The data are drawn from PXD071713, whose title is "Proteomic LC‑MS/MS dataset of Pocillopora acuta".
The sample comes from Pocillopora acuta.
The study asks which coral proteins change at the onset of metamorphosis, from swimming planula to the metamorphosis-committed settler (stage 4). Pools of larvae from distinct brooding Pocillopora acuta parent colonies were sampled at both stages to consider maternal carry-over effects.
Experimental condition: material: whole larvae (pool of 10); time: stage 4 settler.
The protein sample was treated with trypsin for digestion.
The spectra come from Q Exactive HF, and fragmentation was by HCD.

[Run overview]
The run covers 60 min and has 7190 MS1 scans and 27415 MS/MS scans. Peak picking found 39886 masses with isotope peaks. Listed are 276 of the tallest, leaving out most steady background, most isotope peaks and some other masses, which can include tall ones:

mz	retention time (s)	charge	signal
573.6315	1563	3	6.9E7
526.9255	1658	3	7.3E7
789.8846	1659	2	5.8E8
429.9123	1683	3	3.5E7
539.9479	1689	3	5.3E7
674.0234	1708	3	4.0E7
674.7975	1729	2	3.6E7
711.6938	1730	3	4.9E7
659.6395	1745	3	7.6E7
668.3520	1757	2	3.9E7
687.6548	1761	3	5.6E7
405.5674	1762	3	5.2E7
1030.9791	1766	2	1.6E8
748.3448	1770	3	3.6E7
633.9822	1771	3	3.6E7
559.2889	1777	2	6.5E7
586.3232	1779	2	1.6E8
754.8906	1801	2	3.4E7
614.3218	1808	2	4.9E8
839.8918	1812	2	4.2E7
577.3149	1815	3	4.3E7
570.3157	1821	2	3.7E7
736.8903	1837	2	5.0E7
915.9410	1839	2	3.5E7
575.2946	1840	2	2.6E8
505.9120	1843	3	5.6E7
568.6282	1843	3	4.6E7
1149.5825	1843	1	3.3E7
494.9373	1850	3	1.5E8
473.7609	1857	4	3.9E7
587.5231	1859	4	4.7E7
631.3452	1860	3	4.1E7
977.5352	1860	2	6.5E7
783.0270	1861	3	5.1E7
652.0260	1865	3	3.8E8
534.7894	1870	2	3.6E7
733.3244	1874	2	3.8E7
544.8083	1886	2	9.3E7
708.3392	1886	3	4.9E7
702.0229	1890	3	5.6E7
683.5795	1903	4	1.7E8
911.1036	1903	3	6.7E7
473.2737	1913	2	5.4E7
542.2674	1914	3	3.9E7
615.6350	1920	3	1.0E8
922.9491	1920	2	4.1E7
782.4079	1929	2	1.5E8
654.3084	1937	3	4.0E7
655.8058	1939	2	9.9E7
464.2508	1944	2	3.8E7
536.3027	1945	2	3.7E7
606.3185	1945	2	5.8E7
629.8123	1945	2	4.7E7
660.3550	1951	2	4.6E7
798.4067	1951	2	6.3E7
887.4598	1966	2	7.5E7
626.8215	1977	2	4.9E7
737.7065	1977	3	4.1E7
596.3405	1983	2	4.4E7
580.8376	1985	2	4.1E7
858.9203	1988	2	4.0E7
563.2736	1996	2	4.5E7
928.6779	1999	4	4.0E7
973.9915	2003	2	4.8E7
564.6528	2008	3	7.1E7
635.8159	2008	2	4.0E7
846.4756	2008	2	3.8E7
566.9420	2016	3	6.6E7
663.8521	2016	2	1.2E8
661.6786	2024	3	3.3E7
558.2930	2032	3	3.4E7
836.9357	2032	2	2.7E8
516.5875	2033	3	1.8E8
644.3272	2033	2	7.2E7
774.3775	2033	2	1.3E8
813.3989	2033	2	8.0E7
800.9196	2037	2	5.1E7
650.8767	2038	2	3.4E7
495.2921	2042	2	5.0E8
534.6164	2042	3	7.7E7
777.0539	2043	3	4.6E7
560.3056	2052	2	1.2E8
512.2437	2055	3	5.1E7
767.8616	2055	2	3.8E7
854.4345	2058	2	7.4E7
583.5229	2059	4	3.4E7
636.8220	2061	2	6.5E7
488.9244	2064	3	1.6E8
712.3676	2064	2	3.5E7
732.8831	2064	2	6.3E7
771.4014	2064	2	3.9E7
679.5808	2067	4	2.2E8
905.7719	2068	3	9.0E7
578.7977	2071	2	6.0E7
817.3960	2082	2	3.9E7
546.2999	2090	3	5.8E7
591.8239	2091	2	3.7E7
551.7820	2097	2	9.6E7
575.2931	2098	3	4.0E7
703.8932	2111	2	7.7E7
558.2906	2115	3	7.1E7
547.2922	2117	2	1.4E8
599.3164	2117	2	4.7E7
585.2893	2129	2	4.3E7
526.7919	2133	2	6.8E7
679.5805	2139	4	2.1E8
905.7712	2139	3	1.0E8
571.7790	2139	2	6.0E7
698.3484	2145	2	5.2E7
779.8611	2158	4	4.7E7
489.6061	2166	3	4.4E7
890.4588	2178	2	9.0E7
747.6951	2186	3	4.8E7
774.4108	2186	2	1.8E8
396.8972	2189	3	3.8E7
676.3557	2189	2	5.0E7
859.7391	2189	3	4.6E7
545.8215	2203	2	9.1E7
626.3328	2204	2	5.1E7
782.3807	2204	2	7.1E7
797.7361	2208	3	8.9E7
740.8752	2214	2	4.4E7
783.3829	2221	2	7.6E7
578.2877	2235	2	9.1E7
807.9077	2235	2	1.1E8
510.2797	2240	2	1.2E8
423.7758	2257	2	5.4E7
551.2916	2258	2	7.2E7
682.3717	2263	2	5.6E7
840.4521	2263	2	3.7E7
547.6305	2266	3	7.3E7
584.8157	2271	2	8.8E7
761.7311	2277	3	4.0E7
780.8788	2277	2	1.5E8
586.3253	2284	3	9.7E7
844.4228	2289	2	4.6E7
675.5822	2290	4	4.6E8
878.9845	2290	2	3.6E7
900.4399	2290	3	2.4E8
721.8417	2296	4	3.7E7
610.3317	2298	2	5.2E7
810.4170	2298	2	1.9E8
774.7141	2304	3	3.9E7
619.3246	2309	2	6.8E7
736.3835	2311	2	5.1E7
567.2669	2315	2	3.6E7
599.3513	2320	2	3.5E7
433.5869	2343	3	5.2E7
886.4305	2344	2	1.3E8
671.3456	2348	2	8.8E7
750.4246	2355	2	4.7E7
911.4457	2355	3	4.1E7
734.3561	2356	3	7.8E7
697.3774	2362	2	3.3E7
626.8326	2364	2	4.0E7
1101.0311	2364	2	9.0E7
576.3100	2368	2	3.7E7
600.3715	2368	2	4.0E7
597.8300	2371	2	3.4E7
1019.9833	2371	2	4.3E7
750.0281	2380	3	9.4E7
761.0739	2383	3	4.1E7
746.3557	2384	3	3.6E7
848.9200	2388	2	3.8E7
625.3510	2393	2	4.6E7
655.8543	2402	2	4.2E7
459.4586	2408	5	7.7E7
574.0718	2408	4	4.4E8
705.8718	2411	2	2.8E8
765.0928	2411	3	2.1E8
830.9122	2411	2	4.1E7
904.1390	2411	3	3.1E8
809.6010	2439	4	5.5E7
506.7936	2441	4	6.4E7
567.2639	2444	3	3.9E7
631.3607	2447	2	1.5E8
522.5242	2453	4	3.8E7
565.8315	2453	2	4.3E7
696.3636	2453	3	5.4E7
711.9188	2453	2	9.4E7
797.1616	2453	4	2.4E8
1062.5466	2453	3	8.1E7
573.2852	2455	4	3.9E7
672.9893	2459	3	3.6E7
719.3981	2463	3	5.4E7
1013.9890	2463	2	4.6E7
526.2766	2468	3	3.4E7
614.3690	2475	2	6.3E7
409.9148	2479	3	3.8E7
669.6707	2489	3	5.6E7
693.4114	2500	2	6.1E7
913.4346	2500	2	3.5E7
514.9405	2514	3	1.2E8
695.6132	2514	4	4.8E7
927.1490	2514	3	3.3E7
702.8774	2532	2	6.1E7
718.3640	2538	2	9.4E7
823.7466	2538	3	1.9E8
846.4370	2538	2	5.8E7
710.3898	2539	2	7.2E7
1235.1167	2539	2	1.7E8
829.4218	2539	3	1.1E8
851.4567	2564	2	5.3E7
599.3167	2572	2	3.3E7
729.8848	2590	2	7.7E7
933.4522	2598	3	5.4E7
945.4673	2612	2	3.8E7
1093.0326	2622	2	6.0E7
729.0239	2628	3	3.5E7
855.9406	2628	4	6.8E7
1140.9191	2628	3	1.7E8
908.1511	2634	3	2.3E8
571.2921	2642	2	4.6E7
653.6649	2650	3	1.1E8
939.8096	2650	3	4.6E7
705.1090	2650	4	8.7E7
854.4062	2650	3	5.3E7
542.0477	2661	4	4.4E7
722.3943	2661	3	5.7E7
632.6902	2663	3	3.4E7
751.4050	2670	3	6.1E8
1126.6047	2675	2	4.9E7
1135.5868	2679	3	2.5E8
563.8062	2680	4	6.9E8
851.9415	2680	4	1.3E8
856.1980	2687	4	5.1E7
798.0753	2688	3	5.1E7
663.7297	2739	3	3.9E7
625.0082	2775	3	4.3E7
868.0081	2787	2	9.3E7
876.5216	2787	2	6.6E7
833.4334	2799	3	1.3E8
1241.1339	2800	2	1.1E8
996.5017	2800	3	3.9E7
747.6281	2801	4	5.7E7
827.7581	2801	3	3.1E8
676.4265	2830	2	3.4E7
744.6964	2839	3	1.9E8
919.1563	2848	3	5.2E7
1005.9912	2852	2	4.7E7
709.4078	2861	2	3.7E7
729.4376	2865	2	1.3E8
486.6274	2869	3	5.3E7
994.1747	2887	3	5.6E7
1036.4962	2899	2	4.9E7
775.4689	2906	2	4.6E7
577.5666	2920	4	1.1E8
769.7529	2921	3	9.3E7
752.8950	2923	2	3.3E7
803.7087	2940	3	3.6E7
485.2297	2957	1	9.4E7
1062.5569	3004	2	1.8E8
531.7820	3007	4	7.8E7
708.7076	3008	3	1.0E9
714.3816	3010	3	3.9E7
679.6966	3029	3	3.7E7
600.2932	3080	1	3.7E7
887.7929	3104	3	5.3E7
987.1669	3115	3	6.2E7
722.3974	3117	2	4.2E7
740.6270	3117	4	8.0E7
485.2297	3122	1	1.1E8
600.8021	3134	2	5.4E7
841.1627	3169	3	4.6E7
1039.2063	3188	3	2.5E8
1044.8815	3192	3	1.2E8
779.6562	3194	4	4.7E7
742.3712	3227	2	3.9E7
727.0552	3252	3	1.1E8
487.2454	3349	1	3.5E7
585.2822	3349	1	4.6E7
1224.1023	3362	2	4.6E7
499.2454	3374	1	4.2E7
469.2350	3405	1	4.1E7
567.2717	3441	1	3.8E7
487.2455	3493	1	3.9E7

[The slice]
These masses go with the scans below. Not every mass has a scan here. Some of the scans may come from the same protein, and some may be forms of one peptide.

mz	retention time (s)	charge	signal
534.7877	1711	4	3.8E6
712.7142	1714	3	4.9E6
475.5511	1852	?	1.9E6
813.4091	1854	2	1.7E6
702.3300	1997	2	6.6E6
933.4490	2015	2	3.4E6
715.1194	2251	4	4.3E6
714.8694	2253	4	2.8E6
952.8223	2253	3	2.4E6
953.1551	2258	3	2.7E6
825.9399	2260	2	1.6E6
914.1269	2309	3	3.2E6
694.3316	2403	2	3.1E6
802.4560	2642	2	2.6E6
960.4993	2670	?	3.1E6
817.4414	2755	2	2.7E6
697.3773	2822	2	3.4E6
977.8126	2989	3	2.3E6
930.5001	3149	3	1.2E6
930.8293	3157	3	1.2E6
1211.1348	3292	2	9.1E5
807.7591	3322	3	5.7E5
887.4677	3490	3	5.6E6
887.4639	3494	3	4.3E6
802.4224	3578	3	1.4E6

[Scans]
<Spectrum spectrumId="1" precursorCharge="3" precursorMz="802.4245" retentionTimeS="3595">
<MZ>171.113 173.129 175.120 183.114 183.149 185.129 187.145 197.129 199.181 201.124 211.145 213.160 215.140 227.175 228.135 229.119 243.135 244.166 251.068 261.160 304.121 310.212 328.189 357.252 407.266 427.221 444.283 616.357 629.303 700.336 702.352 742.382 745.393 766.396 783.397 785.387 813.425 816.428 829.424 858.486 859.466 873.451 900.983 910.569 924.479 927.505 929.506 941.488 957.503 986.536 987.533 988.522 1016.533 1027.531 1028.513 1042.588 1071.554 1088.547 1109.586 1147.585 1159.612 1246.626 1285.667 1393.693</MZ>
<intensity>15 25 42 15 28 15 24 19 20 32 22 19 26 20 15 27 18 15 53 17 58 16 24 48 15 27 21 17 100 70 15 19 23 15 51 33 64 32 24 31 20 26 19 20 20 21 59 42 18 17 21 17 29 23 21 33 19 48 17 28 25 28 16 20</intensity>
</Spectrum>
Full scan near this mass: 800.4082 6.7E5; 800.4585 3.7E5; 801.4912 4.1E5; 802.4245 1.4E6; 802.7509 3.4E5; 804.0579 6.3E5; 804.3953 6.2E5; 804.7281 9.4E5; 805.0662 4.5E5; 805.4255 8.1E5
Peak assignments: 357.252 is y(3)+ +PIK, 616.357 is y(5)+ +C(cam)V, 745.393 is y(6)+ +E, 858.486 is y(7)+ +L, 929.506 is y(8)+ +A, 1016.533 is y(9)+ +S, 1147.585 is y(10)+ +M, 229.119 is b(2)+ +ID, 328.189 is b(3)+ +V, 816.428 is b(7)+, 1027.531 is b(10)-H2O+, 1028.513 is b(10)-NH3+, 201.124 is a(2)+, 310.212 is internal-VPI
Best candidate: IDVLFNNAGTLVMSALEC(cam)VPIK via the M+1 peak, probability 0.85
Source protein: Uncharacterized protein (pdam_00005321, A0A3M6U3G1, Pocillopora damicornis)

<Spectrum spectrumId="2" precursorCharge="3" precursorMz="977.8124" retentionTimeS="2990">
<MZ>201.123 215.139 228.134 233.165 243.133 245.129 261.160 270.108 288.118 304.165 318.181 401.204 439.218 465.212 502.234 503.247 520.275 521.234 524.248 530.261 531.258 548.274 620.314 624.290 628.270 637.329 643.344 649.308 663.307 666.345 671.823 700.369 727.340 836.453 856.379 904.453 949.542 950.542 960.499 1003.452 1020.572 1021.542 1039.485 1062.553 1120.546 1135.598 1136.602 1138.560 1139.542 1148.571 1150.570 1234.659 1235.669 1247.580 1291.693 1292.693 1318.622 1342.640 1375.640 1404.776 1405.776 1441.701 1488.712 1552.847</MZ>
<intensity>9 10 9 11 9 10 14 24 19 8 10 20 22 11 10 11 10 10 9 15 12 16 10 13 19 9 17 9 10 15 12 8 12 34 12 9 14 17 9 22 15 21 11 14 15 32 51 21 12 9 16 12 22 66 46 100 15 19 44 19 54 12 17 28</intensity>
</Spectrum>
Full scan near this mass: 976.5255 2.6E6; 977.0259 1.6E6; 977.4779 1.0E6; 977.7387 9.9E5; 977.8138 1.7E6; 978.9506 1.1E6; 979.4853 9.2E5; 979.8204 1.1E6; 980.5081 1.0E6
Peak assignments: 465.212 is y(4)+, 628.270 is y(5)+ +Y, 727.340 is y(6)+ +V, 856.379 is y(7)+ +E, 1003.452 is y(8)+ +F, 502.234 is y(8)++, 1247.580 is y(10)+ +PF, 624.290 is y(10)++, 1318.622 is y(11)+ +A, 1375.640 is y(12)+ +G, 1488.712 is y(13)+ +I, 524.248 is b(5)+, 637.329 is b(6)+ +I, 1039.485 is b(10)+, 1138.560 is b(11)+ +V, 1342.640 is b(13)+ +FG, 671.823 is b(13)++, 1441.701 is b(14)+ +V, 1120.546 is b(11)-H2O+, 663.307 is b(13)-NH3++, 304.165 is internal-VFG
Best candidate: ESGHIINNSSVFGVIGAPFFEVYC(cam)ASK via the M+2 peak, probability 0.99
Source protein: Uncharacterized protein (pdam_00005321, A0A3M6U3G1, Pocillopora damicornis)

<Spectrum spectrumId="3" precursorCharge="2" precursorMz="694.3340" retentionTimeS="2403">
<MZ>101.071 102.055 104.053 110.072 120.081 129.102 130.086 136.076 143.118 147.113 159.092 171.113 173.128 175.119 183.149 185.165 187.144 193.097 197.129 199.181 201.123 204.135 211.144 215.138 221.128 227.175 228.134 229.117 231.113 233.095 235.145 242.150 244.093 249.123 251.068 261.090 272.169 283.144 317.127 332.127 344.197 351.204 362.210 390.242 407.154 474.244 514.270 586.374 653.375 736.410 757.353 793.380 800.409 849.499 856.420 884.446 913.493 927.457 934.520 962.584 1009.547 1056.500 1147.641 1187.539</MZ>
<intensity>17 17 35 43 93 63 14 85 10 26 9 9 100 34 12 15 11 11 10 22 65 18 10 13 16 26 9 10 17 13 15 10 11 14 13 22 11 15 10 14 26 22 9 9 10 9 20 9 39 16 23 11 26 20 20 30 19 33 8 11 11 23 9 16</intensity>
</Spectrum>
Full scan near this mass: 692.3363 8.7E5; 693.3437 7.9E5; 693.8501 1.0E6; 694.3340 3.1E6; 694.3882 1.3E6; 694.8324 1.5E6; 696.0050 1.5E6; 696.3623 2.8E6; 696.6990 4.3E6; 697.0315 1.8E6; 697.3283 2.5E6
Peak assignments: 147.113 is y(1)+ +K, 204.135 is y(2)+ +G, 351.204 is y(3)+ +F, 514.270 is y(4)+ +Y, 757.353 is y(6)+ +NE, 856.420 is y(7)+ +V, 927.457 is y(8)+ +A, 1056.500 is y(9)+ +E, 1187.539 is y(10)+ +M, 201.123 is b(2)+ +SL, 129.102 is y(1)-H2O+, 130.086 is y(1)-NH3+, 173.128 is a(2)+, 143.118 is internal-AV-CO, 171.113 is internal-AV, 233.095 is internal-ME-CO, 244.093 is internal-NE, 261.090 is internal-ME, 332.127 is internal-MEA, 407.154 is internal-NEY, 102.055 is imm(E), 104.053 is imm(M), 120.081 is imm(F), 136.076 is imm(Y)
Best candidate: SLMEAVNEYFGK, probability 0.99
Source protein: Uncharacterized protein (pdam_00005321, A0A3M6U3G1, Pocillopora damicornis)

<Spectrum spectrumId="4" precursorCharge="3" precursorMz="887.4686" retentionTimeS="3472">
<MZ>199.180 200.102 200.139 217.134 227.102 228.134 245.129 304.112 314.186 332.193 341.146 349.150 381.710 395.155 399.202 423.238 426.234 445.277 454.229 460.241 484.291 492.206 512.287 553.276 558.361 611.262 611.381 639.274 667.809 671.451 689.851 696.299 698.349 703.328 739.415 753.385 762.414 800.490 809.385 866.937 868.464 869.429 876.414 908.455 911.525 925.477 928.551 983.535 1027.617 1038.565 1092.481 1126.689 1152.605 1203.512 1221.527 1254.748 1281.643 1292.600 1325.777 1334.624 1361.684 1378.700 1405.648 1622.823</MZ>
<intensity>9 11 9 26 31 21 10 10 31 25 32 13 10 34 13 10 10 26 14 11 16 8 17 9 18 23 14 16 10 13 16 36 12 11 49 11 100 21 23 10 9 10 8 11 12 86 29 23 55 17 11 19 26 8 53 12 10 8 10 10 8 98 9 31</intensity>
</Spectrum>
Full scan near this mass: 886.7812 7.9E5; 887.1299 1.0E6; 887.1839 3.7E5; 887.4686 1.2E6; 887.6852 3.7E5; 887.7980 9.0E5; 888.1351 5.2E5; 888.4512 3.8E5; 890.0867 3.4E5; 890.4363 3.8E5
Peak assignments: 332.193 is y(3)+ +GQK, 445.277 is y(4)+ +L, 558.361 is y(5)+ +I, 671.451 is y(6)+ +I, 800.490 is y(7)+ +E, 928.551 is y(8)+ +Q, 1027.617 is y(9)+ +V, 1126.689 is y(10)+ +V, 1254.748 is y(11)+ +Q, 1325.777 is y(12)+ +A, 876.414 is b(8)+, 1092.481 is b(10)+ +SE, 1221.527 is b(11)+ +E, 1334.624 is b(12)+ +I, 1405.648 is b(13)+ +A, 911.525 is y(8)-NH3+, 1203.512 is b(11)-H2O+, 199.180 is a(2)+, 304.112 is internal-SSE
Best candidate: ILGETM(ox)QSSEEIAQVVQEIILGQK via the M+1 peak, probability 0.99
Source protein: Uncharacterized protein (pdam_00005321, A0A3M6U3G1, Pocillopora damicornis)

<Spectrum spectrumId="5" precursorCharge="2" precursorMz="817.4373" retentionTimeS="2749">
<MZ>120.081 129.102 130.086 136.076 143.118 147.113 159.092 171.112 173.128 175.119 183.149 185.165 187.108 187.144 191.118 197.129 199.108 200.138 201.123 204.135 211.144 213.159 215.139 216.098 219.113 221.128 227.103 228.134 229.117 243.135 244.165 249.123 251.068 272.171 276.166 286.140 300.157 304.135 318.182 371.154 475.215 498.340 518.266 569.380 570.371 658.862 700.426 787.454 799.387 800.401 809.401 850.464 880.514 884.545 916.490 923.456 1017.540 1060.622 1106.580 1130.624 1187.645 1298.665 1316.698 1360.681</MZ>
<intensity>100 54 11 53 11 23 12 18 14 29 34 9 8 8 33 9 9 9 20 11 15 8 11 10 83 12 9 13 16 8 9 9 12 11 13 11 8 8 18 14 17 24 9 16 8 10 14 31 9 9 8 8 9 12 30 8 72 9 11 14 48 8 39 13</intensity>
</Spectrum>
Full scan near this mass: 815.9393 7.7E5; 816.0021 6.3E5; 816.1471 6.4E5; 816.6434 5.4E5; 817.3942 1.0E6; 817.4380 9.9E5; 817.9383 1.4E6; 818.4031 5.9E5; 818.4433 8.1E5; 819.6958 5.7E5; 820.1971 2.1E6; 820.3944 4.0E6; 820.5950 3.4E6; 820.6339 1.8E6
Peak assignments: 175.119 is y(1)+ +R, 498.340 is y(4)+ +PLL, 569.380 is y(5)+ +A, 787.454 is y(7)+ +SM, 916.490 is y(8)+ +E, 1017.540 is y(9)+ +T, 1130.624 is y(10)+ +L, 1187.645 is y(11)+ +G, 1316.698 is y(12)+ +E, 219.113 is b(2)+ +FA, 318.182 is b(3)+ +V, 191.118 is a(2)+, 143.118 is internal-AV-CO, 171.112 is internal-AV, 183.149 is internal-PL-CO, 187.144 is internal-LT-CO, 197.129 is internal-LT-H2O, 201.123 is internal-VE-CO, 211.144 is internal-PL, 215.139 is internal-LT, 229.117 is internal-VE, 286.140 is internal-VEG, 300.157 is internal-AVE, 120.081 is imm(F)
Best candidate: FAVEGLTESMAPLLR, probability 0.99
Source protein: Uncharacterized protein (pdam_00005321, A0A3M6U3G1, Pocillopora damicornis)

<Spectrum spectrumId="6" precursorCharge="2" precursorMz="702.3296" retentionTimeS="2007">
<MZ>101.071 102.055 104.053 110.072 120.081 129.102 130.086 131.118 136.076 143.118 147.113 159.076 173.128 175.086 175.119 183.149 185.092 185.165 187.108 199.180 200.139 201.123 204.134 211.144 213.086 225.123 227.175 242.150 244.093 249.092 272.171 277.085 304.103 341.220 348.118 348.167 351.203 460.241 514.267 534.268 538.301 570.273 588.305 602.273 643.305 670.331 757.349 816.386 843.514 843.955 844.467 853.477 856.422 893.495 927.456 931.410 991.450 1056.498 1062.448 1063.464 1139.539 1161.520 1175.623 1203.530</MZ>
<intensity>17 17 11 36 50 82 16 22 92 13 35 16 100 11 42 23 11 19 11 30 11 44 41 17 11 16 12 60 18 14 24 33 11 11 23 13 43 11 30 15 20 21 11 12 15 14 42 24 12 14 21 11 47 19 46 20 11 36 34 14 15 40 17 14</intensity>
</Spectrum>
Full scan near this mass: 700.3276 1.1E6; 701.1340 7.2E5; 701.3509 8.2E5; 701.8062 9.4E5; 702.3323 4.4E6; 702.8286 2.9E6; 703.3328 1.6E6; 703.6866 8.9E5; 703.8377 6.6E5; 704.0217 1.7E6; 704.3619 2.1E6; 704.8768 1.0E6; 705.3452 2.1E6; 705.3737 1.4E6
Against scan 3, this peptide measures about 15.99 Da heavier. Recurring here: scan 3's y(1)+, y(2)+, y(3)+, y(4)+, y(6)+, y(7)+, y(8)+ and y(9)+. Moved by the same mass: scan 3's y(10)+ to 1203.530.
Peak assignments: 147.113 is y(1)+ +K, 204.134 is y(2)+ +G, 351.203 is y(3)+ +F, 514.267 is y(4)+ +Y, 643.305 is y(5)+ +E, 757.349 is y(6)+ +N, 856.422 is y(7)+ +V, 927.456 is y(8)+ +A, 1056.498 is y(9)+ +E, 1203.530 is y(10)+ +M(ox), 602.273 is y(10)++, 201.123 is b(2)+ +SL, 129.102 is y(1)-H2O+, 130.086 is y(1)-NH3+, 187.108 is y(2)-NH3+, 1139.539 is y(10)-CH4SO+, 570.273 is y(10)-CH4SO++, 173.128 is a(2)+, 670.331 is precursor-CH4SO++, 244.093 is internal-NE, 249.092 is internal-M(ox)E-CO, 277.085 is internal-M(ox)E, 102.055 is imm(E), 104.053 is imm(M), 120.081 is imm(F), 136.076 is imm(Y)
Best candidate: SLM(ox)EAVNEYFGK, probability 0.99
Source protein: Uncharacterized protein (pdam_00005321, A0A3M6U3G1, Pocillopora damicornis)

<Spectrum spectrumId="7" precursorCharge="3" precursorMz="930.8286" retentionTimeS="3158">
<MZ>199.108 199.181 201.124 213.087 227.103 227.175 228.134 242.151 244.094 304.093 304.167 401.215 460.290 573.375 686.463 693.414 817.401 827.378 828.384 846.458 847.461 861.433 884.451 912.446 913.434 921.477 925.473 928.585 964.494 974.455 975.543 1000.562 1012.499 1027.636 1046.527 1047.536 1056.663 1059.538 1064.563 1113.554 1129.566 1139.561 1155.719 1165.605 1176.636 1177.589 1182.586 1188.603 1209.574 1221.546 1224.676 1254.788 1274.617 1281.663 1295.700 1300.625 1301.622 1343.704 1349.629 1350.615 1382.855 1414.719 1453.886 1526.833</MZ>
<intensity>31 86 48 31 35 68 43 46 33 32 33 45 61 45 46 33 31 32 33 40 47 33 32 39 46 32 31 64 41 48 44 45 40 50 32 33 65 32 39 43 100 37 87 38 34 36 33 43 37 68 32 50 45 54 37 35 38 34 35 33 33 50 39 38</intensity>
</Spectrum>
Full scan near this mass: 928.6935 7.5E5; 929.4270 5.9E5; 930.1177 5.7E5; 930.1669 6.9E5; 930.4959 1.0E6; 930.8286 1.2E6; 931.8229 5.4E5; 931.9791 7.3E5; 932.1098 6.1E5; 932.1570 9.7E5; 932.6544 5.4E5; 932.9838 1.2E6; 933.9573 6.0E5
Peak assignments: 460.290 is y(4)+, 573.375 is y(5)+ +L, 686.463 is y(6)+ +I, 928.585 is y(8)+ +EI, 1056.663 is y(9)+ +Q, 1155.719 is y(10)+ +V, 1254.788 is y(11)+ +V, 1382.855 is y(12)+ +Q, 1453.886 is y(13)+ +A, 1281.663 is y(23)++, 227.175 is b(2)+ +IL, 199.181 is a(2)+
Best candidate: ILGETM(ox)Q(deam)SSEEIAQVVQEIILGQKK via the M+2 peak, probability 0.80 or ILGETM(ox)QSSEEIAQVVQEIILGQKK via the M+3 peak, probability 0.10
Source protein: Uncharacterized protein (pdam_00005321, A0A3M6U3G1, Pocillopora damicornis)

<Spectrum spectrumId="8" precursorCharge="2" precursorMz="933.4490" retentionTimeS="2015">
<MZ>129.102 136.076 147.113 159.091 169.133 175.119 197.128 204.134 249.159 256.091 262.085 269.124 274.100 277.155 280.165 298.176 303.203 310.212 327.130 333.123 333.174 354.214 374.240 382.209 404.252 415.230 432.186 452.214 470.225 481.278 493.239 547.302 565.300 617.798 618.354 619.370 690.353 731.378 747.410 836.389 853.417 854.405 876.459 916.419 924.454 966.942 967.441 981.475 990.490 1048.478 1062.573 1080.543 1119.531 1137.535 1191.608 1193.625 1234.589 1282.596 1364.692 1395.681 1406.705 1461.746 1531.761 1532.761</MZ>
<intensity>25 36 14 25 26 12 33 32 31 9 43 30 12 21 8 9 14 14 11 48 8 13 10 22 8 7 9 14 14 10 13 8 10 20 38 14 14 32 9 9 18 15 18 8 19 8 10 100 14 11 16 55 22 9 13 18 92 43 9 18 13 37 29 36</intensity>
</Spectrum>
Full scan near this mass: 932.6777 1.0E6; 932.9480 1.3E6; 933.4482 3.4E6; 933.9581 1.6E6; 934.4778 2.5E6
Peak assignments: 147.113 is y(1)+ +K, 333.174 is y(3)+ +DA, 547.302 is y(5)+ +TL, 876.459 is y(8)+ +DLT, 1062.573 is y(10)+ +SV, 1191.608 is y(11)+ +E, 1406.705 is y(13)+ +SQ, 854.405 is y(15)++ +DW, 274.100 is b(3)+ +ASD, 129.102 is y(1)-H2O+, 256.091 is b(3)-H2O+, 924.454 is precursor-H2O++, 159.091 is imm(W)
Best candidate: ASDWSQESVDLTTLDAK, probability 0.90
Source protein: Uncharacterized protein (pdam_00005321, A0A3M6U3G1, Pocillopora damicornis)
Likely interfering peptide: GDTPVIYENEEPFAVGK/2 at m/z 932.95, with 204.134 is y(2)+, 303.203 is y(3)+, 374.240 is y(4)+, 470.225 is b(5)+, 990.490 is y(9)+, 1119.531 is y(10)+, 1282.596 is y(11)+, 1395.681 is y(12)+

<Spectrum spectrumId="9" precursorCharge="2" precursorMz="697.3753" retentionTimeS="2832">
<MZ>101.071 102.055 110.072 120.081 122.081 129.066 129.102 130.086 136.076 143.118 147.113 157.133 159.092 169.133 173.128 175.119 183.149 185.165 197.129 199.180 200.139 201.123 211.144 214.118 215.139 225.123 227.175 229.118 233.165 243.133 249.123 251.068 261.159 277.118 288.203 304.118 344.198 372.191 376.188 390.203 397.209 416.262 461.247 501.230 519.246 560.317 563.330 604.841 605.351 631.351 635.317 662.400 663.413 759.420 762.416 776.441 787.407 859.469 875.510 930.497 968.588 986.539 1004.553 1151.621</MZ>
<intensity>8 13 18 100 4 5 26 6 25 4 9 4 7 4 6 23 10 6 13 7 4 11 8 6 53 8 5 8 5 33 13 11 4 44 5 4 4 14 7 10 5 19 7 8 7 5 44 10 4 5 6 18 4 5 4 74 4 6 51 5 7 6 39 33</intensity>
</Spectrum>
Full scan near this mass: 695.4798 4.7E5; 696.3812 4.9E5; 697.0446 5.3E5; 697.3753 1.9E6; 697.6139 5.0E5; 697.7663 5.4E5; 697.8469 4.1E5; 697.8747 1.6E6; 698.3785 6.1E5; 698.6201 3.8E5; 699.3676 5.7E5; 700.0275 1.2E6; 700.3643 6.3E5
Peak assignments: 175.119 is y(1)+ +R, 288.203 is y(2)+ +L, 416.262 is y(4)+ +GA, 563.330 is y(5)+ +F, 662.400 is y(6)+ +V, 776.441 is y(7)+ +N, 875.510 is y(8)+ +V, 1004.553 is y(9)+ +E, 1151.621 is y(10)+ +F, 243.133 is b(2)+ +EL, 390.203 is b(3)+ +F, 519.246 is b(4)+ +E, 759.420 is y(7)-NH3+, 986.539 is y(9)-H2O+, 225.123 is b(2)-H2O+, 372.191 is b(3)-H2O+, 501.230 is b(4)-H2O+, 102.055 is a(1)+, 215.139 is a(2)+, 101.071 is internal-GA-CO, 129.066 is internal-GA, 201.123 is internal-EV-CO, 214.118 is internal-VN, 229.118 is internal-EV, 233.165 is internal-LF-CO, 249.123 is internal-FE-CO, 261.159 is internal-LF, 277.118 is internal-FE, 376.188 is internal-FEV, 120.081 is imm(F)
Best candidate: ELFEVNVFGALR, probability 0.99
Source protein: Uncharacterized protein (pdam_00005321, A0A3M6U3G1, Pocillopora damicornis)

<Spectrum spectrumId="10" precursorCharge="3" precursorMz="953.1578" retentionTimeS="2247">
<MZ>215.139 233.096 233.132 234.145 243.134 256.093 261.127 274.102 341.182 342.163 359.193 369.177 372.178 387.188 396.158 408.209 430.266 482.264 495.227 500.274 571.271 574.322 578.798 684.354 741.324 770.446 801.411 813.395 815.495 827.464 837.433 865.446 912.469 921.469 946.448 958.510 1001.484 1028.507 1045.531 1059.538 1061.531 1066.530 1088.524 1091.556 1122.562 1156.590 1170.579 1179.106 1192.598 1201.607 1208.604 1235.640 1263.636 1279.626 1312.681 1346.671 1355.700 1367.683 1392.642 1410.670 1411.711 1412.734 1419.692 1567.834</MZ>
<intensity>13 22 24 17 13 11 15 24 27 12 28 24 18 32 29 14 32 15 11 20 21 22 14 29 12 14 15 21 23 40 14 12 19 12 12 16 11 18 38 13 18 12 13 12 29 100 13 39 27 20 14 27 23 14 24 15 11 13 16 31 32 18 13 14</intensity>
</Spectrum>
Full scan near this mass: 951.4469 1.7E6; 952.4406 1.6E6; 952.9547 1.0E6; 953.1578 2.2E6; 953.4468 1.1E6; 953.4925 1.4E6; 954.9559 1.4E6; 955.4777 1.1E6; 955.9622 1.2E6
Peak assignments: 234.145 is y(2)+ +SK, 408.209 is y(4)+ +SS, 571.271 is y(5)+ +Y, 684.354 is y(6)+ +I, 813.395 is y(7)+ +E, 912.469 is y(8)+ +V, 1059.538 is y(9)+ +F, 1156.590 is y(10)+ +P, 578.798 is y(10)++, 1312.681 is y(12)+ +GV, 1567.834 is y(15)+ +GVV, 921.469 is y(17)++ +HH, 1122.562 is y(21)++, 1179.106 is y(22)++ +I, 1235.640 is y(23)++ +I, 274.102 is b(3)+ +ESG, 387.188 is b(4)+ +L, 500.274 is b(5)+ +I, 1346.671 is b(13)+, 801.411 is b(16)++ +VVG, 1355.700 is b(26)++, 1170.579 is y(22)-NH3++, 256.093 is b(3)-H2O+, 369.177 is b(4)-H2O+, 482.264 is b(5)-H2O+, 359.193 is a(4)+, 215.139 is internal-EI-CO, 243.134 is internal-EI
Best candidate: ESGLIINNSSHHGVVGVPFVEIYSSSK via the M+1 peak, probability 0.99
Source protein: Uncharacterized protein (pdam_00005321, A0A3M6U3G1, Pocillopora damicornis)

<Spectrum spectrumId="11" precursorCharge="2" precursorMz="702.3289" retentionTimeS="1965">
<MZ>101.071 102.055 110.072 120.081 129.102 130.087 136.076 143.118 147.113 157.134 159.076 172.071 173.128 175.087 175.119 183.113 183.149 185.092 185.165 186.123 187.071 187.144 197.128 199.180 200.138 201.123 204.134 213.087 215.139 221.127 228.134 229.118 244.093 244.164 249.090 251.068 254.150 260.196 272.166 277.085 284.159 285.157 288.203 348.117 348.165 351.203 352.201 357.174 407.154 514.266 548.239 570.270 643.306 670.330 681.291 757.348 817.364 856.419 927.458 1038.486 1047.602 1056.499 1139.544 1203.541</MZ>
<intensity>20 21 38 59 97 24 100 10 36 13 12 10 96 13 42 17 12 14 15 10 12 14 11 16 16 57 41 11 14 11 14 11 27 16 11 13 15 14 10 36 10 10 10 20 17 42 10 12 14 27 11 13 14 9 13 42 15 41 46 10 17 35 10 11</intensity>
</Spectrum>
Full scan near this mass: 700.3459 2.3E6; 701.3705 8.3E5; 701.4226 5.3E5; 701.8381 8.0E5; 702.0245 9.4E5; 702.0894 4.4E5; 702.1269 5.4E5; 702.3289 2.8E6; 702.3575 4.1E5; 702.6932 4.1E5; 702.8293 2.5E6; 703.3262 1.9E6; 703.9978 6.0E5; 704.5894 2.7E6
Same precursor as scan 6. Shared peaks include that scan's y(3)+, y(4)+, y(5)+, y(6)+, y(7)+, y(8)+, y(9)+ and y(10)+.
Peak assignments: 147.113 is y(1)+ +K, 204.134 is y(2)+ +G, 351.203 is y(3)+ +F, 514.266 is y(4)+ +Y, 643.306 is y(5)+ +E, 757.348 is y(6)+ +N, 856.419 is y(7)+ +V, 927.458 is y(8)+ +A, 1056.499 is y(9)+ +E, 1203.541 is y(10)+ +M(ox), 201.123 is b(2)+ +SL, 548.239 is b(5)+ +M(ox)EA, 129.102 is y(1)-H2O+, 130.087 is y(1)-NH3+, 186.123 is y(2)-H2O+, 1038.486 is y(9)-H2O+, 1139.544 is y(10)-CH4SO+, 183.113 is b(2)-H2O+, 284.159 is b(3)-CH4SO+, 173.128 is a(2)+, 670.330 is precursor-CH4SO++, 244.093 is internal-NE, 249.090 is internal-M(ox)E-CO, 277.085 is internal-M(ox)E, 285.157 is internal-AVN, 407.154 is internal-NEY, 102.055 is imm(E), 120.081 is imm(F), 136.076 is imm(Y)
Best candidate: SLM(ox)EAVNEYFGK, probability 0.99
Source protein: Uncharacterized protein (pdam_00005321, A0A3M6U3G1, Pocillopora damicornis)

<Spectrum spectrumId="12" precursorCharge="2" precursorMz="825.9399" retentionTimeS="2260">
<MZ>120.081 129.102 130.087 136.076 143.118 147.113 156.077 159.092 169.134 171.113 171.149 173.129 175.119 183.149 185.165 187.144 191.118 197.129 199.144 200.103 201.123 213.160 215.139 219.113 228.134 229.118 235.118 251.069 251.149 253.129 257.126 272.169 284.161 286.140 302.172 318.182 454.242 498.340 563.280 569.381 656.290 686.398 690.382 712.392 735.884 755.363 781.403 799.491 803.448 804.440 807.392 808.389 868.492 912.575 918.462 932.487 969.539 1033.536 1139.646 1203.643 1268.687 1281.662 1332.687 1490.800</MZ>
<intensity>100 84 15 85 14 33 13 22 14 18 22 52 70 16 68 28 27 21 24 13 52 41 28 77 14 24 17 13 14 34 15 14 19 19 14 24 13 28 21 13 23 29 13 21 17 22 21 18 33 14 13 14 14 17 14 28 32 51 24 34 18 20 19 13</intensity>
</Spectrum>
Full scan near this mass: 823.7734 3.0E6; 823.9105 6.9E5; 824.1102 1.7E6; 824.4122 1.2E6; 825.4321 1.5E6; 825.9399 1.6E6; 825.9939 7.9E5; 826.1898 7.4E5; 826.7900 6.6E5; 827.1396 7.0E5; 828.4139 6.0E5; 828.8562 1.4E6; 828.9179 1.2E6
Peak assignments: 175.119 is y(1)+ +R, 498.340 is y(4)+ +PLL, 569.381 is y(5)+ +A, 803.448 is y(7)+ +SM(ox), 932.487 is y(8)+ +E, 1033.536 is y(9)+ +T, 1203.643 is y(11)+ +GL, 1332.687 is y(12)+ +E, 219.113 is b(2)+ +FA, 318.182 is b(3)+ +V, 868.492 is y(8)-CH4SO+, 969.539 is y(9)-CH4SO+, 1139.646 is y(11)-CH4SO+, 1268.687 is y(12)-CH4SO+, 191.118 is a(2)+, 286.140 is internal-VEG, 120.081 is imm(F)
Best candidate: FAVEGLTESM(ox)APLLR via the M+1 peak, probability 0.99
Source protein: Uncharacterized protein (pdam_00005321, A0A3M6U3G1, Pocillopora damicornis)

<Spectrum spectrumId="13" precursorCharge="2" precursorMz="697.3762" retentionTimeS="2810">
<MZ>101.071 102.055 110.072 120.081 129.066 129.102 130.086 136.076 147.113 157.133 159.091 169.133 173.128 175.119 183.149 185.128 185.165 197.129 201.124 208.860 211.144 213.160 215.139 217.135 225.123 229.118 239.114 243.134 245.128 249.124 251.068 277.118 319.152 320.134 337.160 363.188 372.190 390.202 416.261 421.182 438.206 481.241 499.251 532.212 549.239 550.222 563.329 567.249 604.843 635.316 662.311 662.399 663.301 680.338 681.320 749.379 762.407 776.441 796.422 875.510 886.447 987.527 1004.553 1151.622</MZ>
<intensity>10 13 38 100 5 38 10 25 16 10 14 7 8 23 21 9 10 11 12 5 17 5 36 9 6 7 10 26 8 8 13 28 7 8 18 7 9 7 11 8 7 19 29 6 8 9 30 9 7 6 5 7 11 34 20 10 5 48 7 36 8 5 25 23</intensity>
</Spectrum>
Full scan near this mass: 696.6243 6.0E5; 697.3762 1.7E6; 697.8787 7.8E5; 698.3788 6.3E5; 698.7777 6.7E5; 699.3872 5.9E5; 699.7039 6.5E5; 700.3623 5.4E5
Same precursor as scan 9 and at about the same time. Recurring here: scan 9's y(1)+, y(4)+, y(5)+, y(6)+, y(7)+, y(8)+, y(9)+ and y(10)+.
Peak assignments: 175.119 is y(1)+ +R, 416.261 is y(4)+ +GAL, 563.329 is y(5)+ +F, 662.399 is y(6)+ +V, 776.441 is y(7)+ +N, 875.510 is y(8)+ +V, 1004.553 is y(9)+ +E, 1151.622 is y(10)+ +F, 243.134 is b(2)+ +EL, 390.202 is b(3)+ +F, 987.527 is y(9)-NH3+, 225.123 is b(2)-H2O+, 372.190 is b(3)-H2O+, 102.055 is a(1)+, 215.139 is a(2)+, 101.071 is internal-GA-CO, 129.066 is internal-GA, 157.133 is internal-AL-CO, 185.128 is internal-AL, 201.124 is internal-EV-CO, 229.118 is internal-EV, 249.124 is internal-FE-CO, 277.118 is internal-FE, 120.081 is imm(F)
Best candidate: ELFEVNVFGALR, probability 0.99
Source protein: Uncharacterized protein (pdam_00005321, A0A3M6U3G1, Pocillopora damicornis)

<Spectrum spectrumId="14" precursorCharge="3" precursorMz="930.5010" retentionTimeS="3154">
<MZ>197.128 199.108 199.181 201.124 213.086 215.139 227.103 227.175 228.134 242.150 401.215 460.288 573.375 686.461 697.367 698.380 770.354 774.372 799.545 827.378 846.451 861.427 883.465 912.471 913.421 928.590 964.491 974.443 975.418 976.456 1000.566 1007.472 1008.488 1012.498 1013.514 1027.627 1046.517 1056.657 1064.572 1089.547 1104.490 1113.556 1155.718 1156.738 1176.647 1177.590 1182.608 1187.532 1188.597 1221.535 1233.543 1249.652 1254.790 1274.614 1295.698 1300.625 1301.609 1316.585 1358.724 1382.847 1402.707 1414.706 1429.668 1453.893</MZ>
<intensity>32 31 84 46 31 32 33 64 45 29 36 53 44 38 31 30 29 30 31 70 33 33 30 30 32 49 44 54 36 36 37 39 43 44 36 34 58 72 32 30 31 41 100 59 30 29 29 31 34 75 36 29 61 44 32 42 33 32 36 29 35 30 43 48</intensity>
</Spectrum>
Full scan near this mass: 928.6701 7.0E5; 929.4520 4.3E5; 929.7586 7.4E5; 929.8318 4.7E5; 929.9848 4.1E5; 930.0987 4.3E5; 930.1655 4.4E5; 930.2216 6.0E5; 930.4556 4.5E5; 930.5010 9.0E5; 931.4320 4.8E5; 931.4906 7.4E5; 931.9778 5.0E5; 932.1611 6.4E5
Peak assignments: 460.288 is y(4)+, 573.375 is y(5)+ +L, 686.461 is y(6)+ +I, 799.545 is y(7)+ +I, 928.590 is y(8)+ +E, 1056.657 is y(9)+ +Q, 1155.718 is y(10)+ +V, 1254.790 is y(11)+ +V, 1382.847 is y(12)+ +Q, 1453.893 is y(13)+ +A, 227.175 is b(2)+ +IL, 1221.535 is b(11)+, 199.181 is a(2)+
Best candidate: ILGETM(ox)QSSEEIAQVVQEIILGQKK via the M+2 peak, probability 0.98
Source protein: Uncharacterized protein (pdam_00005321, A0A3M6U3G1, Pocillopora damicornis)

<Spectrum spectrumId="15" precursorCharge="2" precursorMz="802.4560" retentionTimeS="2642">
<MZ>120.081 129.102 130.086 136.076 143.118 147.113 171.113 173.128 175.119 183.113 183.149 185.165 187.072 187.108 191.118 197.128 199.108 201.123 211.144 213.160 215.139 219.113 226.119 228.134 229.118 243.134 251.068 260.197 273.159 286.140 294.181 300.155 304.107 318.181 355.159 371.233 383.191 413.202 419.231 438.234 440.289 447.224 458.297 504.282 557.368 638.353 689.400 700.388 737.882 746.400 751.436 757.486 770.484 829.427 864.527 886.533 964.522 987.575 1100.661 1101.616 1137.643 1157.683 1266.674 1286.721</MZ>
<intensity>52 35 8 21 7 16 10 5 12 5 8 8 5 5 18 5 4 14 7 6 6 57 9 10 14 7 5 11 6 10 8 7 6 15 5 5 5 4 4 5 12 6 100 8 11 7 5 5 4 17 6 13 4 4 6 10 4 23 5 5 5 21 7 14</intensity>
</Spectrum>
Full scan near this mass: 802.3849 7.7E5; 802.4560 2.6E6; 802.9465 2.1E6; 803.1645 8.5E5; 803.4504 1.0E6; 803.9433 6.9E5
Peak assignments: 147.113 is y(1)+ +K, 260.197 is y(2)+ +L, 458.297 is y(4)+ +PT, 557.368 is y(5)+ +V, 757.486 is y(7)+ +SL, 886.533 is y(8)+ +E, 987.575 is y(9)+ +T, 1100.661 is y(10)+ +L, 1157.683 is y(11)+ +G, 1286.721 is y(12)+ +E, 219.113 is b(2)+ +FA, 318.181 is b(3)+ +V, 447.224 is b(4)+ +E, 129.102 is y(1)-H2O+, 130.086 is y(1)-NH3+, 440.289 is y(4)-H2O+, 191.118 is a(2)+, 419.231 is a(4)+, 143.118 is internal-AV-CO, 171.113 is internal-AV, 173.128 is internal-SL-CO, 183.113 is internal-SL-H2O, 185.165 is internal-LV-CO, 187.072 is internal-EG, 197.128 is internal-VP, 199.108 is internal-PT, 201.123 is internal-SL, 213.160 is internal-LV, 215.139 is internal-LT, 229.118 is internal-VE, 286.140 is internal-VEG, 300.155 is internal-AVE, 120.081 is imm(F)
Best candidate: FAVEGLTESLVPTLK, probability 0.90
Source protein: Uncharacterized protein (pdam_00005321, A0A3M6U3G1, Pocillopora damicornis)

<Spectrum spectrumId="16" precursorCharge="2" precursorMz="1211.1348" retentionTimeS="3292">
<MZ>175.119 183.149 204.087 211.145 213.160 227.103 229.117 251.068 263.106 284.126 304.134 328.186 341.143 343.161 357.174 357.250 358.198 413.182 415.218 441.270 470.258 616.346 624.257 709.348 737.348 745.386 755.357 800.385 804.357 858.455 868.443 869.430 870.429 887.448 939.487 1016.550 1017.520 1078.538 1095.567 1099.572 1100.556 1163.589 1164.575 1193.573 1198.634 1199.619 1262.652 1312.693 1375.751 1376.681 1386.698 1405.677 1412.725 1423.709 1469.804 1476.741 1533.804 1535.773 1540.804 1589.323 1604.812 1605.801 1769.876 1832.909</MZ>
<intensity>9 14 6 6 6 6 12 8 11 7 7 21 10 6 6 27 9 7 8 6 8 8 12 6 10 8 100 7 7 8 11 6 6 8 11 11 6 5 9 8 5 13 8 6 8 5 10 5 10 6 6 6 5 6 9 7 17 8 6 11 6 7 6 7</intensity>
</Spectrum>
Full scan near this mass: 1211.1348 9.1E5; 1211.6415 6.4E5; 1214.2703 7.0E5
Peak assignments: 357.250 is y(3)+ +PIK, 616.346 is y(5)+ +C(cam)V, 745.386 is y(6)+ +E, 1016.550 is y(9)+ +SAL, 1163.589 is y(10)+ +M(ox), 1262.652 is y(11)+ +V, 1375.751 is y(12)+ +L, 1533.804 is y(14)+ +GT, 1604.812 is y(15)+ +A, 1832.909 is y(17)+ +NN, 229.117 is b(2)+ +ID, 328.186 is b(3)+ +V, 441.270 is b(4)+ +L, 887.448 is b(8)+, 1469.804 is y(14)-CH4SO+, 870.429 is b(8)-NH3+, 1386.698 is b(13)-H2O+
Best candidate: IDVLFNNAGTLVM(ox)SALEC(cam)VPIK via the M+1 peak, probability 0.98
Source protein: Uncharacterized protein (pdam_00005321, A0A3M6U3G1, Pocillopora damicornis)

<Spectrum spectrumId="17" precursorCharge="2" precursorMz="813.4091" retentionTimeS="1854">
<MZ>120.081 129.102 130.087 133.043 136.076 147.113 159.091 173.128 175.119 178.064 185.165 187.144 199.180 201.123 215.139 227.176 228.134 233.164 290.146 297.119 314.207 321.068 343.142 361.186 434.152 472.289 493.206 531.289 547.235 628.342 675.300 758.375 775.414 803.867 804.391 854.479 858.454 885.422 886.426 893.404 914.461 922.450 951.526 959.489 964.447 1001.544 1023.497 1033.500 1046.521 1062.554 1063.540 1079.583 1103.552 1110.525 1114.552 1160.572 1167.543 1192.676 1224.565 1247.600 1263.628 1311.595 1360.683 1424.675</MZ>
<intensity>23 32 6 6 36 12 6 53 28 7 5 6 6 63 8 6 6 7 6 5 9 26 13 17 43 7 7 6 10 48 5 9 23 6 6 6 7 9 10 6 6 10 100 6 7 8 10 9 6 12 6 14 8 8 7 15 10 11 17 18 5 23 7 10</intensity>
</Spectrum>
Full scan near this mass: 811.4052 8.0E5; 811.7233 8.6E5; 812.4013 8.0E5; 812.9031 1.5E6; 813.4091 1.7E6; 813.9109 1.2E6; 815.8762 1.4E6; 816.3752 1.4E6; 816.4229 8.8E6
Peak assignments: 175.119 is y(1)+ +R, 472.289 is y(4)+ +TPV, 854.479 is y(8)+, 951.526 is y(9)+ +P, 1079.583 is y(10)+ +Q, 1192.676 is y(11)+ +L, 321.068 is b(2)+ +C(cam)C(cam), 434.152 is b(3)+ +L, 547.235 is b(4)+ +L, 675.300 is b(5)+ +Q, 1062.554 is y(10)-NH3+, 531.289 is y(10)-H2O++, 133.043 is a(1)+
Best candidate: C(cam)C(cam)LLQPGPVETPVR, probability 0.99
Source protein: Uncharacterized protein (pdam_00005321, A0A3M6U3G1, Pocillopora damicornis)

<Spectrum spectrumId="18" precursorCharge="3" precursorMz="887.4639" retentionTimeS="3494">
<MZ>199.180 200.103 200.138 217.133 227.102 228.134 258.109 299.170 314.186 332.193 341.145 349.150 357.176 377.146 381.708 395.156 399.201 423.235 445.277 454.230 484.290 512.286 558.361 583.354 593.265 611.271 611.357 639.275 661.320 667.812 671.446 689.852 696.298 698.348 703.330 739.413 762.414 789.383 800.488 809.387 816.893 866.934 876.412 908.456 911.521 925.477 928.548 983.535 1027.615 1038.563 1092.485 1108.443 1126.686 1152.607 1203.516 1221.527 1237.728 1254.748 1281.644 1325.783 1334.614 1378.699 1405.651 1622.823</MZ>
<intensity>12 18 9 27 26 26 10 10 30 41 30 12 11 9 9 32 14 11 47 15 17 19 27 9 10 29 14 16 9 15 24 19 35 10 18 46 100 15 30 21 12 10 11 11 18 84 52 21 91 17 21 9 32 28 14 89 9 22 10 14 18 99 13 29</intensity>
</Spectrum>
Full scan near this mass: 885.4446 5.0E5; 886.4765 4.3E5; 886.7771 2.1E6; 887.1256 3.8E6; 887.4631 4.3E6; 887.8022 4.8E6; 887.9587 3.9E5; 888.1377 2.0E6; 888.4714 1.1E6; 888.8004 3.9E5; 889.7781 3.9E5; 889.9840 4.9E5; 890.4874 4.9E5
Peak assignments: 332.193 is y(3)+ +GQK, 445.277 is y(4)+ +L, 558.361 is y(5)+ +I, 671.446 is y(6)+ +I, 800.488 is y(7)+ +E, 928.548 is y(8)+ +Q, 1027.615 is y(9)+ +V, 1126.686 is y(10)+ +V, 1254.748 is y(11)+ +Q, 1325.783 is y(12)+ +A, 661.320 is b(6)+, 789.383 is b(7)+ +Q, 876.412 is b(8)+ +S, 1092.485 is b(10)+ +SE, 1221.527 is b(11)+ +E, 1334.614 is b(12)+ +I, 1405.651 is b(13)+ +A, 911.521 is y(8)-NH3+, 1237.728 is y(11)-NH3+, 1203.516 is b(11)-H2O+, 199.180 is a(2)+, 299.170 is internal-AQV, 357.176 is internal-VQE, 377.146 is internal-TM(ox)Q
Best candidate: ILGETM(ox)QSSEEIAQVVQEIILGQK via the M+1 peak, probability 0.99
Source protein: Uncharacterized protein (pdam_00005321, A0A3M6U3G1, Pocillopora damicornis)

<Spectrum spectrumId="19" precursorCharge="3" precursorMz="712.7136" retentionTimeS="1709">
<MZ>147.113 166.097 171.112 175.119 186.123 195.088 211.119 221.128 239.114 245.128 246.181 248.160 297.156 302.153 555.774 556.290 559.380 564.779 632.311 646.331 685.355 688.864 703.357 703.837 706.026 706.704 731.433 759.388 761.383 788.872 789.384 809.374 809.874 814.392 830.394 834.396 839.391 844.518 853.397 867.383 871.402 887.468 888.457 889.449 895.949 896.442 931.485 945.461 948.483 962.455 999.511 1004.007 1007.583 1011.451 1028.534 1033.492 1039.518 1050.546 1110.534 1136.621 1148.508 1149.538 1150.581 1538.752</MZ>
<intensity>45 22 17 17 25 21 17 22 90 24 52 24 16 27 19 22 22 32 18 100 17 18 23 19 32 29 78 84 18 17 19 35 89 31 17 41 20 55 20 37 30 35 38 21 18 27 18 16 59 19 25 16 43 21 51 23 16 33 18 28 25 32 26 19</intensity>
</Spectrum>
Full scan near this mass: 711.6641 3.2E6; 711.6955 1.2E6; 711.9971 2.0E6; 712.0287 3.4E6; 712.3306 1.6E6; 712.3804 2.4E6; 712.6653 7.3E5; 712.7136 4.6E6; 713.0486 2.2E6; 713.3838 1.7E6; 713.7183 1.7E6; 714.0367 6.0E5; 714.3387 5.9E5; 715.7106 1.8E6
Peak assignments: 147.113 is y(1)+ +K, 246.181 is y(2)+ +V, 559.380 is y(5)+ +TLV, 731.433 is y(7)+ +GD, 844.518 is y(8)+ +L, 1007.583 is y(9)+ +Y, 1136.621 is y(10)+ +E, 1004.007 is y(18)++, 186.123 is b(2)+ +KG, 685.355 is b(6)+, 814.392 is b(7)+ +E, 871.402 is b(8)+ +G, 999.511 is b(9)+ +K, 564.779 is b(10)++ +E, 788.872 is b(14)++, 839.391 is b(15)++ +T, 895.949 is b(16)++ +L, 945.461 is b(17)++ +V, 297.156 is b(3)-NH3+, 853.397 is b(8)-H2O+, 1110.534 is b(10)-H2O+, 555.774 is b(10)-H2O++, 830.394 is b(15)-H2O++, 706.704 is precursor-NH3+++
Best candidate: KGQLEEEGKEYLGDTLVVK via the M+1 peak, probability 0.99
Source protein: Uncharacterized protein (pdam_00005321, A0A3M6U3G1, Pocillopora damicornis)

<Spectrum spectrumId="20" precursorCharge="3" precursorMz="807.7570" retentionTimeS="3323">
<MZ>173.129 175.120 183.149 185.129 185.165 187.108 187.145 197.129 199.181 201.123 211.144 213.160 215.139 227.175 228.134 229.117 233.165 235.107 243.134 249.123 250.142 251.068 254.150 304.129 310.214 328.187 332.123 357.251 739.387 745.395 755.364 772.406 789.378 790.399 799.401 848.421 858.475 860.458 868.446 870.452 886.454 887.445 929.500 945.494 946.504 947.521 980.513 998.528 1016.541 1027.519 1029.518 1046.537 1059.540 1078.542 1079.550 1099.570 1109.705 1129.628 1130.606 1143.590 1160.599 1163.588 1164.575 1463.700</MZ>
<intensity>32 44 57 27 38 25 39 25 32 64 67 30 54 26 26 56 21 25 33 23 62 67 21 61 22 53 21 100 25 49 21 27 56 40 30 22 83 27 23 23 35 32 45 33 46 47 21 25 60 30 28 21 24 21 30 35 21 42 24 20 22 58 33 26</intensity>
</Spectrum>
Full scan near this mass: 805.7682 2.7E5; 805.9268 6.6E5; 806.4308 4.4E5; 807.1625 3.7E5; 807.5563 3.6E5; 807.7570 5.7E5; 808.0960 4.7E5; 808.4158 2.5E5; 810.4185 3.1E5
Peak assignments: 357.251 is y(3)+ +PIK, 745.395 is y(6)+ +EC(cam)V, 858.475 is y(7)+ +L, 929.500 is y(8)+ +A, 1016.541 is y(9)+ +S, 1163.588 is y(10)+ +M(ox), 229.117 is b(2)+ +ID, 328.187 is b(3)+ +V, 887.445 is b(8)+, 998.528 is y(9)-H2O+, 799.401 is b(7)-NH3+, 870.452 is b(8)-NH3+, 1027.519 is b(10)-H2O+, 201.123 is a(2)+, 310.214 is internal-VPI
Best candidate: IDVLFNNAGTLVM(ox)SALEC(cam)VPIK via the M+1 peak, probability 0.90
Source protein: Uncharacterized protein (pdam_00005321, A0A3M6U3G1, Pocillopora damicornis)

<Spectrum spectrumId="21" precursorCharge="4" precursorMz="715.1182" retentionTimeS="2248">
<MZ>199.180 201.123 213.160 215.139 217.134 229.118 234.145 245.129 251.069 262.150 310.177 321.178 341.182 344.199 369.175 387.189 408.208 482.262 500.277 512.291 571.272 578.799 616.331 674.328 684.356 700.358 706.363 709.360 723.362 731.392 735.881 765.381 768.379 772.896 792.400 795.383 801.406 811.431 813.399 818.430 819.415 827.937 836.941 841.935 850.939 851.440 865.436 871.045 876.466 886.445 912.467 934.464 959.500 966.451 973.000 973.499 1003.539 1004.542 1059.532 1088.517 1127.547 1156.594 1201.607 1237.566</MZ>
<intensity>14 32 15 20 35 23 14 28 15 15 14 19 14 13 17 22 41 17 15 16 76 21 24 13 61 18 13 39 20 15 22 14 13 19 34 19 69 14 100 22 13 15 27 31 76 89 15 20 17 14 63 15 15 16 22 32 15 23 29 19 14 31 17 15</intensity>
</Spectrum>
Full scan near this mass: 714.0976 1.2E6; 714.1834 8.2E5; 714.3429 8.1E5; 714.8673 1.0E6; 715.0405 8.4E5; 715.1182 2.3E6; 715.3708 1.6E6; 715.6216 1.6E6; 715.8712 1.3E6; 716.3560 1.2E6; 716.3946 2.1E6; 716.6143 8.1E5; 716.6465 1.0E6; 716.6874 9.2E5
Peak assignments: 234.145 is y(2)+ +SK, 321.178 is y(3)+ +S, 408.208 is y(4)+ +S, 571.272 is y(5)+ +Y, 684.356 is y(6)+ +I, 813.399 is y(7)+ +E, 912.467 is y(8)+ +V, 1059.532 is y(9)+ +F, 1156.594 is y(10)+ +P, 578.799 is y(10)++, 387.189 is b(4)+, 500.277 is b(5)+ +I, 723.362 is b(14)++, 772.896 is b(15)++ +V, 801.406 is b(16)++ +G, 850.939 is b(17)++ +V, 973.000 is b(19)++ +PF, 795.383 is y(7)-H2O+, 369.175 is b(4)-H2O+, 482.262 is b(5)-H2O+, 792.400 is b(16)-H2O++, 841.935 is b(17)-H2O++, 201.123 is internal-VE-CO, 217.134 is internal-PF-CO, 229.118 is internal-VE, 245.129 is internal-PF, 344.199 is internal-VPF, 851.440 is b(17)++ M+1, 973.499 is b(19)++ M+1
Best candidate: ESGLIINNSSHHGVVGVPFVEIYSSSK via the M+1 peak, probability 0.99
Source protein: Uncharacterized protein (pdam_00005321, A0A3M6U3G1, Pocillopora damicornis)

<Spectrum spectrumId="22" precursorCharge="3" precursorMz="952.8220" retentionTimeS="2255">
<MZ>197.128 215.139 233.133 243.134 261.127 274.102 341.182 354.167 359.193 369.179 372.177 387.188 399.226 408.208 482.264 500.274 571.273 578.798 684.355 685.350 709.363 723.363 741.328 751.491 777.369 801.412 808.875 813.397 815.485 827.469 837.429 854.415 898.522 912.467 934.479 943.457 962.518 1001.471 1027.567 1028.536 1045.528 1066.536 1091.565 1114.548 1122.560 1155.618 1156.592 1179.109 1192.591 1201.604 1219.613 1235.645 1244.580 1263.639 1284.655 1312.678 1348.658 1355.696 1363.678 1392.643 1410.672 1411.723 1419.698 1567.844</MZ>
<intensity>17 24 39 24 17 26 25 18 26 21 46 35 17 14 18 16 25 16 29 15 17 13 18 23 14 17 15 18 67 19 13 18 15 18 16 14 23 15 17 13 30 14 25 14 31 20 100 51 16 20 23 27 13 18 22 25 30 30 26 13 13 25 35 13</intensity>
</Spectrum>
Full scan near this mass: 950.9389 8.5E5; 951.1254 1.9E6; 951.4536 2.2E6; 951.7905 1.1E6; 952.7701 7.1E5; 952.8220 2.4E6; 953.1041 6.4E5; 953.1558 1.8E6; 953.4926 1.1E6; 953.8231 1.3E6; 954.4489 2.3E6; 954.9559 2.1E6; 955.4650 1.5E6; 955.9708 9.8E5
Peak assignments: 408.208 is y(4)+, 571.273 is y(5)+ +Y, 684.355 is y(6)+ +I, 813.397 is y(7)+ +E, 912.467 is y(8)+ +V, 1156.592 is y(10)+ +PF, 578.798 is y(10)++, 1312.678 is y(12)+ +GV, 1411.723 is y(13)+ +V, 1567.844 is y(15)+ +GV, 1122.560 is y(21)++, 1179.109 is y(22)++ +I, 1235.645 is y(23)++ +I, 274.102 is b(3)+ +ESG, 387.188 is b(4)+ +L, 500.274 is b(5)+ +I, 723.363 is b(14)++, 801.412 is b(16)++ +VG, 1355.696 is b(26)++, 369.179 is b(4)-H2O+, 482.264 is b(5)-H2O+, 359.193 is a(4)+
Best candidate: ESGLIINNSSHHGVVGVPFVEIYSSSK, probability 0.99
Source protein: Uncharacterized protein (pdam_00005321, A0A3M6U3G1, Pocillopora damicornis)

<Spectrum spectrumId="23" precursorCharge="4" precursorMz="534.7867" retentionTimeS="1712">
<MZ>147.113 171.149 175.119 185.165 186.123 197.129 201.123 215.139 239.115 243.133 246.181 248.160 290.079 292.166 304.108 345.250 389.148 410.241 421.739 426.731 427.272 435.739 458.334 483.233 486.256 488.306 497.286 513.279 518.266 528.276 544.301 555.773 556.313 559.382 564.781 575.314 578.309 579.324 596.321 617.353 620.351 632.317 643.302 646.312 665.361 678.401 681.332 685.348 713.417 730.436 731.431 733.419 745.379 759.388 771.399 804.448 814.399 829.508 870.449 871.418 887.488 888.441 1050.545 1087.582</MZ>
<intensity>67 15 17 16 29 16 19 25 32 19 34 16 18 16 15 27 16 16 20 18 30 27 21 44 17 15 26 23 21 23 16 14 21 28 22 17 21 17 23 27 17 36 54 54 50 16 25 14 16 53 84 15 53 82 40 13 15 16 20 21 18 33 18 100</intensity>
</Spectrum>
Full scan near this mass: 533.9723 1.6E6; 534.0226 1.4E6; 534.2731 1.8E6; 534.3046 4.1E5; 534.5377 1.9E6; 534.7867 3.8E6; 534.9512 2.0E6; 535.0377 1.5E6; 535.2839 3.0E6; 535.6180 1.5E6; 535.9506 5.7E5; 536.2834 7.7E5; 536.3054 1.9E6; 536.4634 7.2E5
Peak assignments: 147.113 is y(1)+ +K, 246.181 is y(2)+ +V, 345.250 is y(3)+ +V, 458.334 is y(4)+ +L, 559.382 is y(5)+ +T, 731.431 is y(7)+ +GD, 186.123 is b(2)+ +KG, 556.313 is b(5)+ +QLE, 685.348 is b(6)+ +E, 814.399 is b(7)+ +E, 871.418 is b(8)+ +G, 564.781 is b(10)++ +KE, 646.312 is b(11)++ +Y, 713.417 is y(7)-H2O+, 410.241 is b(4)-NH3+, 555.773 is b(10)-H2O++
Best candidate: KGQLEEEGKEYLGDTLVVK via the M+1 peak, probability 0.99
Source protein: Uncharacterized protein (pdam_00005321, A0A3M6U3G1, Pocillopora damicornis)

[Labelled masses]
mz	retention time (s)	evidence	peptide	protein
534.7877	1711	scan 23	KGQLEEEGKEYLGDTLVVK via the M+1 peak	Uncharacterized protein (A0A3M6U3G1)
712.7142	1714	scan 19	KGQLEEEGKEYLGDTLVVK via the M+1 peak	Uncharacterized protein (A0A3M6U3G1)
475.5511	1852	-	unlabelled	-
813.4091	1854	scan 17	C(cam)C(cam)LLQPGPVETPVR	Uncharacterized protein (A0A3M6U3G1)
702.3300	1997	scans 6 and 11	SLM(ox)EAVNEYFGK	Uncharacterized protein (A0A3M6U3G1)
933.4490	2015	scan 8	ASDWSQESVDLTTLDAK	Uncharacterized protein (A0A3M6U3G1)
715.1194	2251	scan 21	ESGLIINNSSHHGVVGVPFVEIYSSSK via the M+1 peak	Uncharacterized protein (A0A3M6U3G1)
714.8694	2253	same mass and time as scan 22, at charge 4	ESGLIINNSSHHGVVGVPFVEIYSSSK	Uncharacterized protein (A0A3M6U3G1)
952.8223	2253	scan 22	ESGLIINNSSHHGVVGVPFVEIYSSSK	Uncharacterized protein (A0A3M6U3G1)
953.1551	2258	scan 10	ESGLIINNSSHHGVVGVPFVEIYSSSK via the M+1 peak	Uncharacterized protein (A0A3M6U3G1)
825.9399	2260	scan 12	FAVEGLTESM(ox)APLLR via the M+1 peak	Uncharacterized protein (A0A3M6U3G1)
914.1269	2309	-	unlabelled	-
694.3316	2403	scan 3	SLMEAVNEYFGK	Uncharacterized protein (A0A3M6U3G1)
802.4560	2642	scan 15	FAVEGLTESLVPTLK	Uncharacterized protein (A0A3M6U3G1)
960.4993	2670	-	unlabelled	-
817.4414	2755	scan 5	FAVEGLTESMAPLLR	Uncharacterized protein (A0A3M6U3G1)
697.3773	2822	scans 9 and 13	ELFEVNVFGALR	Uncharacterized protein (A0A3M6U3G1)
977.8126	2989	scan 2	ESGHIINNSSVFGVIGAPFFEVYC(cam)ASK via the M+2 peak	Uncharacterized protein (A0A3M6U3G1)
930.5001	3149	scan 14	ILGETM(ox)QSSEEIAQVVQEIILGQKK via the M+2 peak	Uncharacterized protein (A0A3M6U3G1)
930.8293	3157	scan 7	ILGETM(ox)Q(deam)SSEEIAQVVQEIILGQKK via the M+2 peak (uncertain)	Uncharacterized protein (A0A3M6U3G1)
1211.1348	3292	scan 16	IDVLFNNAGTLVM(ox)SALEC(cam)VPIK via the M+1 peak	Uncharacterized protein (A0A3M6U3G1)
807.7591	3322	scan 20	IDVLFNNAGTLVM(ox)SALEC(cam)VPIK via the M+1 peak	Uncharacterized protein (A0A3M6U3G1)
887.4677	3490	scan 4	ILGETM(ox)QSSEEIAQVVQEIILGQK via the M+1 peak	Uncharacterized protein (A0A3M6U3G1)
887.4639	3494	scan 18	ILGETM(ox)QSSEEIAQVVQEIILGQK via the M+1 peak	Uncharacterized protein (A0A3M6U3G1)
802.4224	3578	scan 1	IDVLFNNAGTLVMSALEC(cam)VPIK via the M+1 peak	Uncharacterized protein (A0A3M6U3G1)

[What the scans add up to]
- Scans 1, 2, 3, 4, 5, 6, 7, 8, 9, 10, 11, 12, 13, 14, 15, 16, 17, 18, 19, 20, 21, 22 and 23: 12 peptides of Uncharacterized protein (pdam_00005321, A0A3M6U3G1, Pocillopora damicornis). These scans cover residues 38-56, 129-170, 499-520, 524-535, 548-589, 595-608, 611-627 and 630-666 of its 704 residues.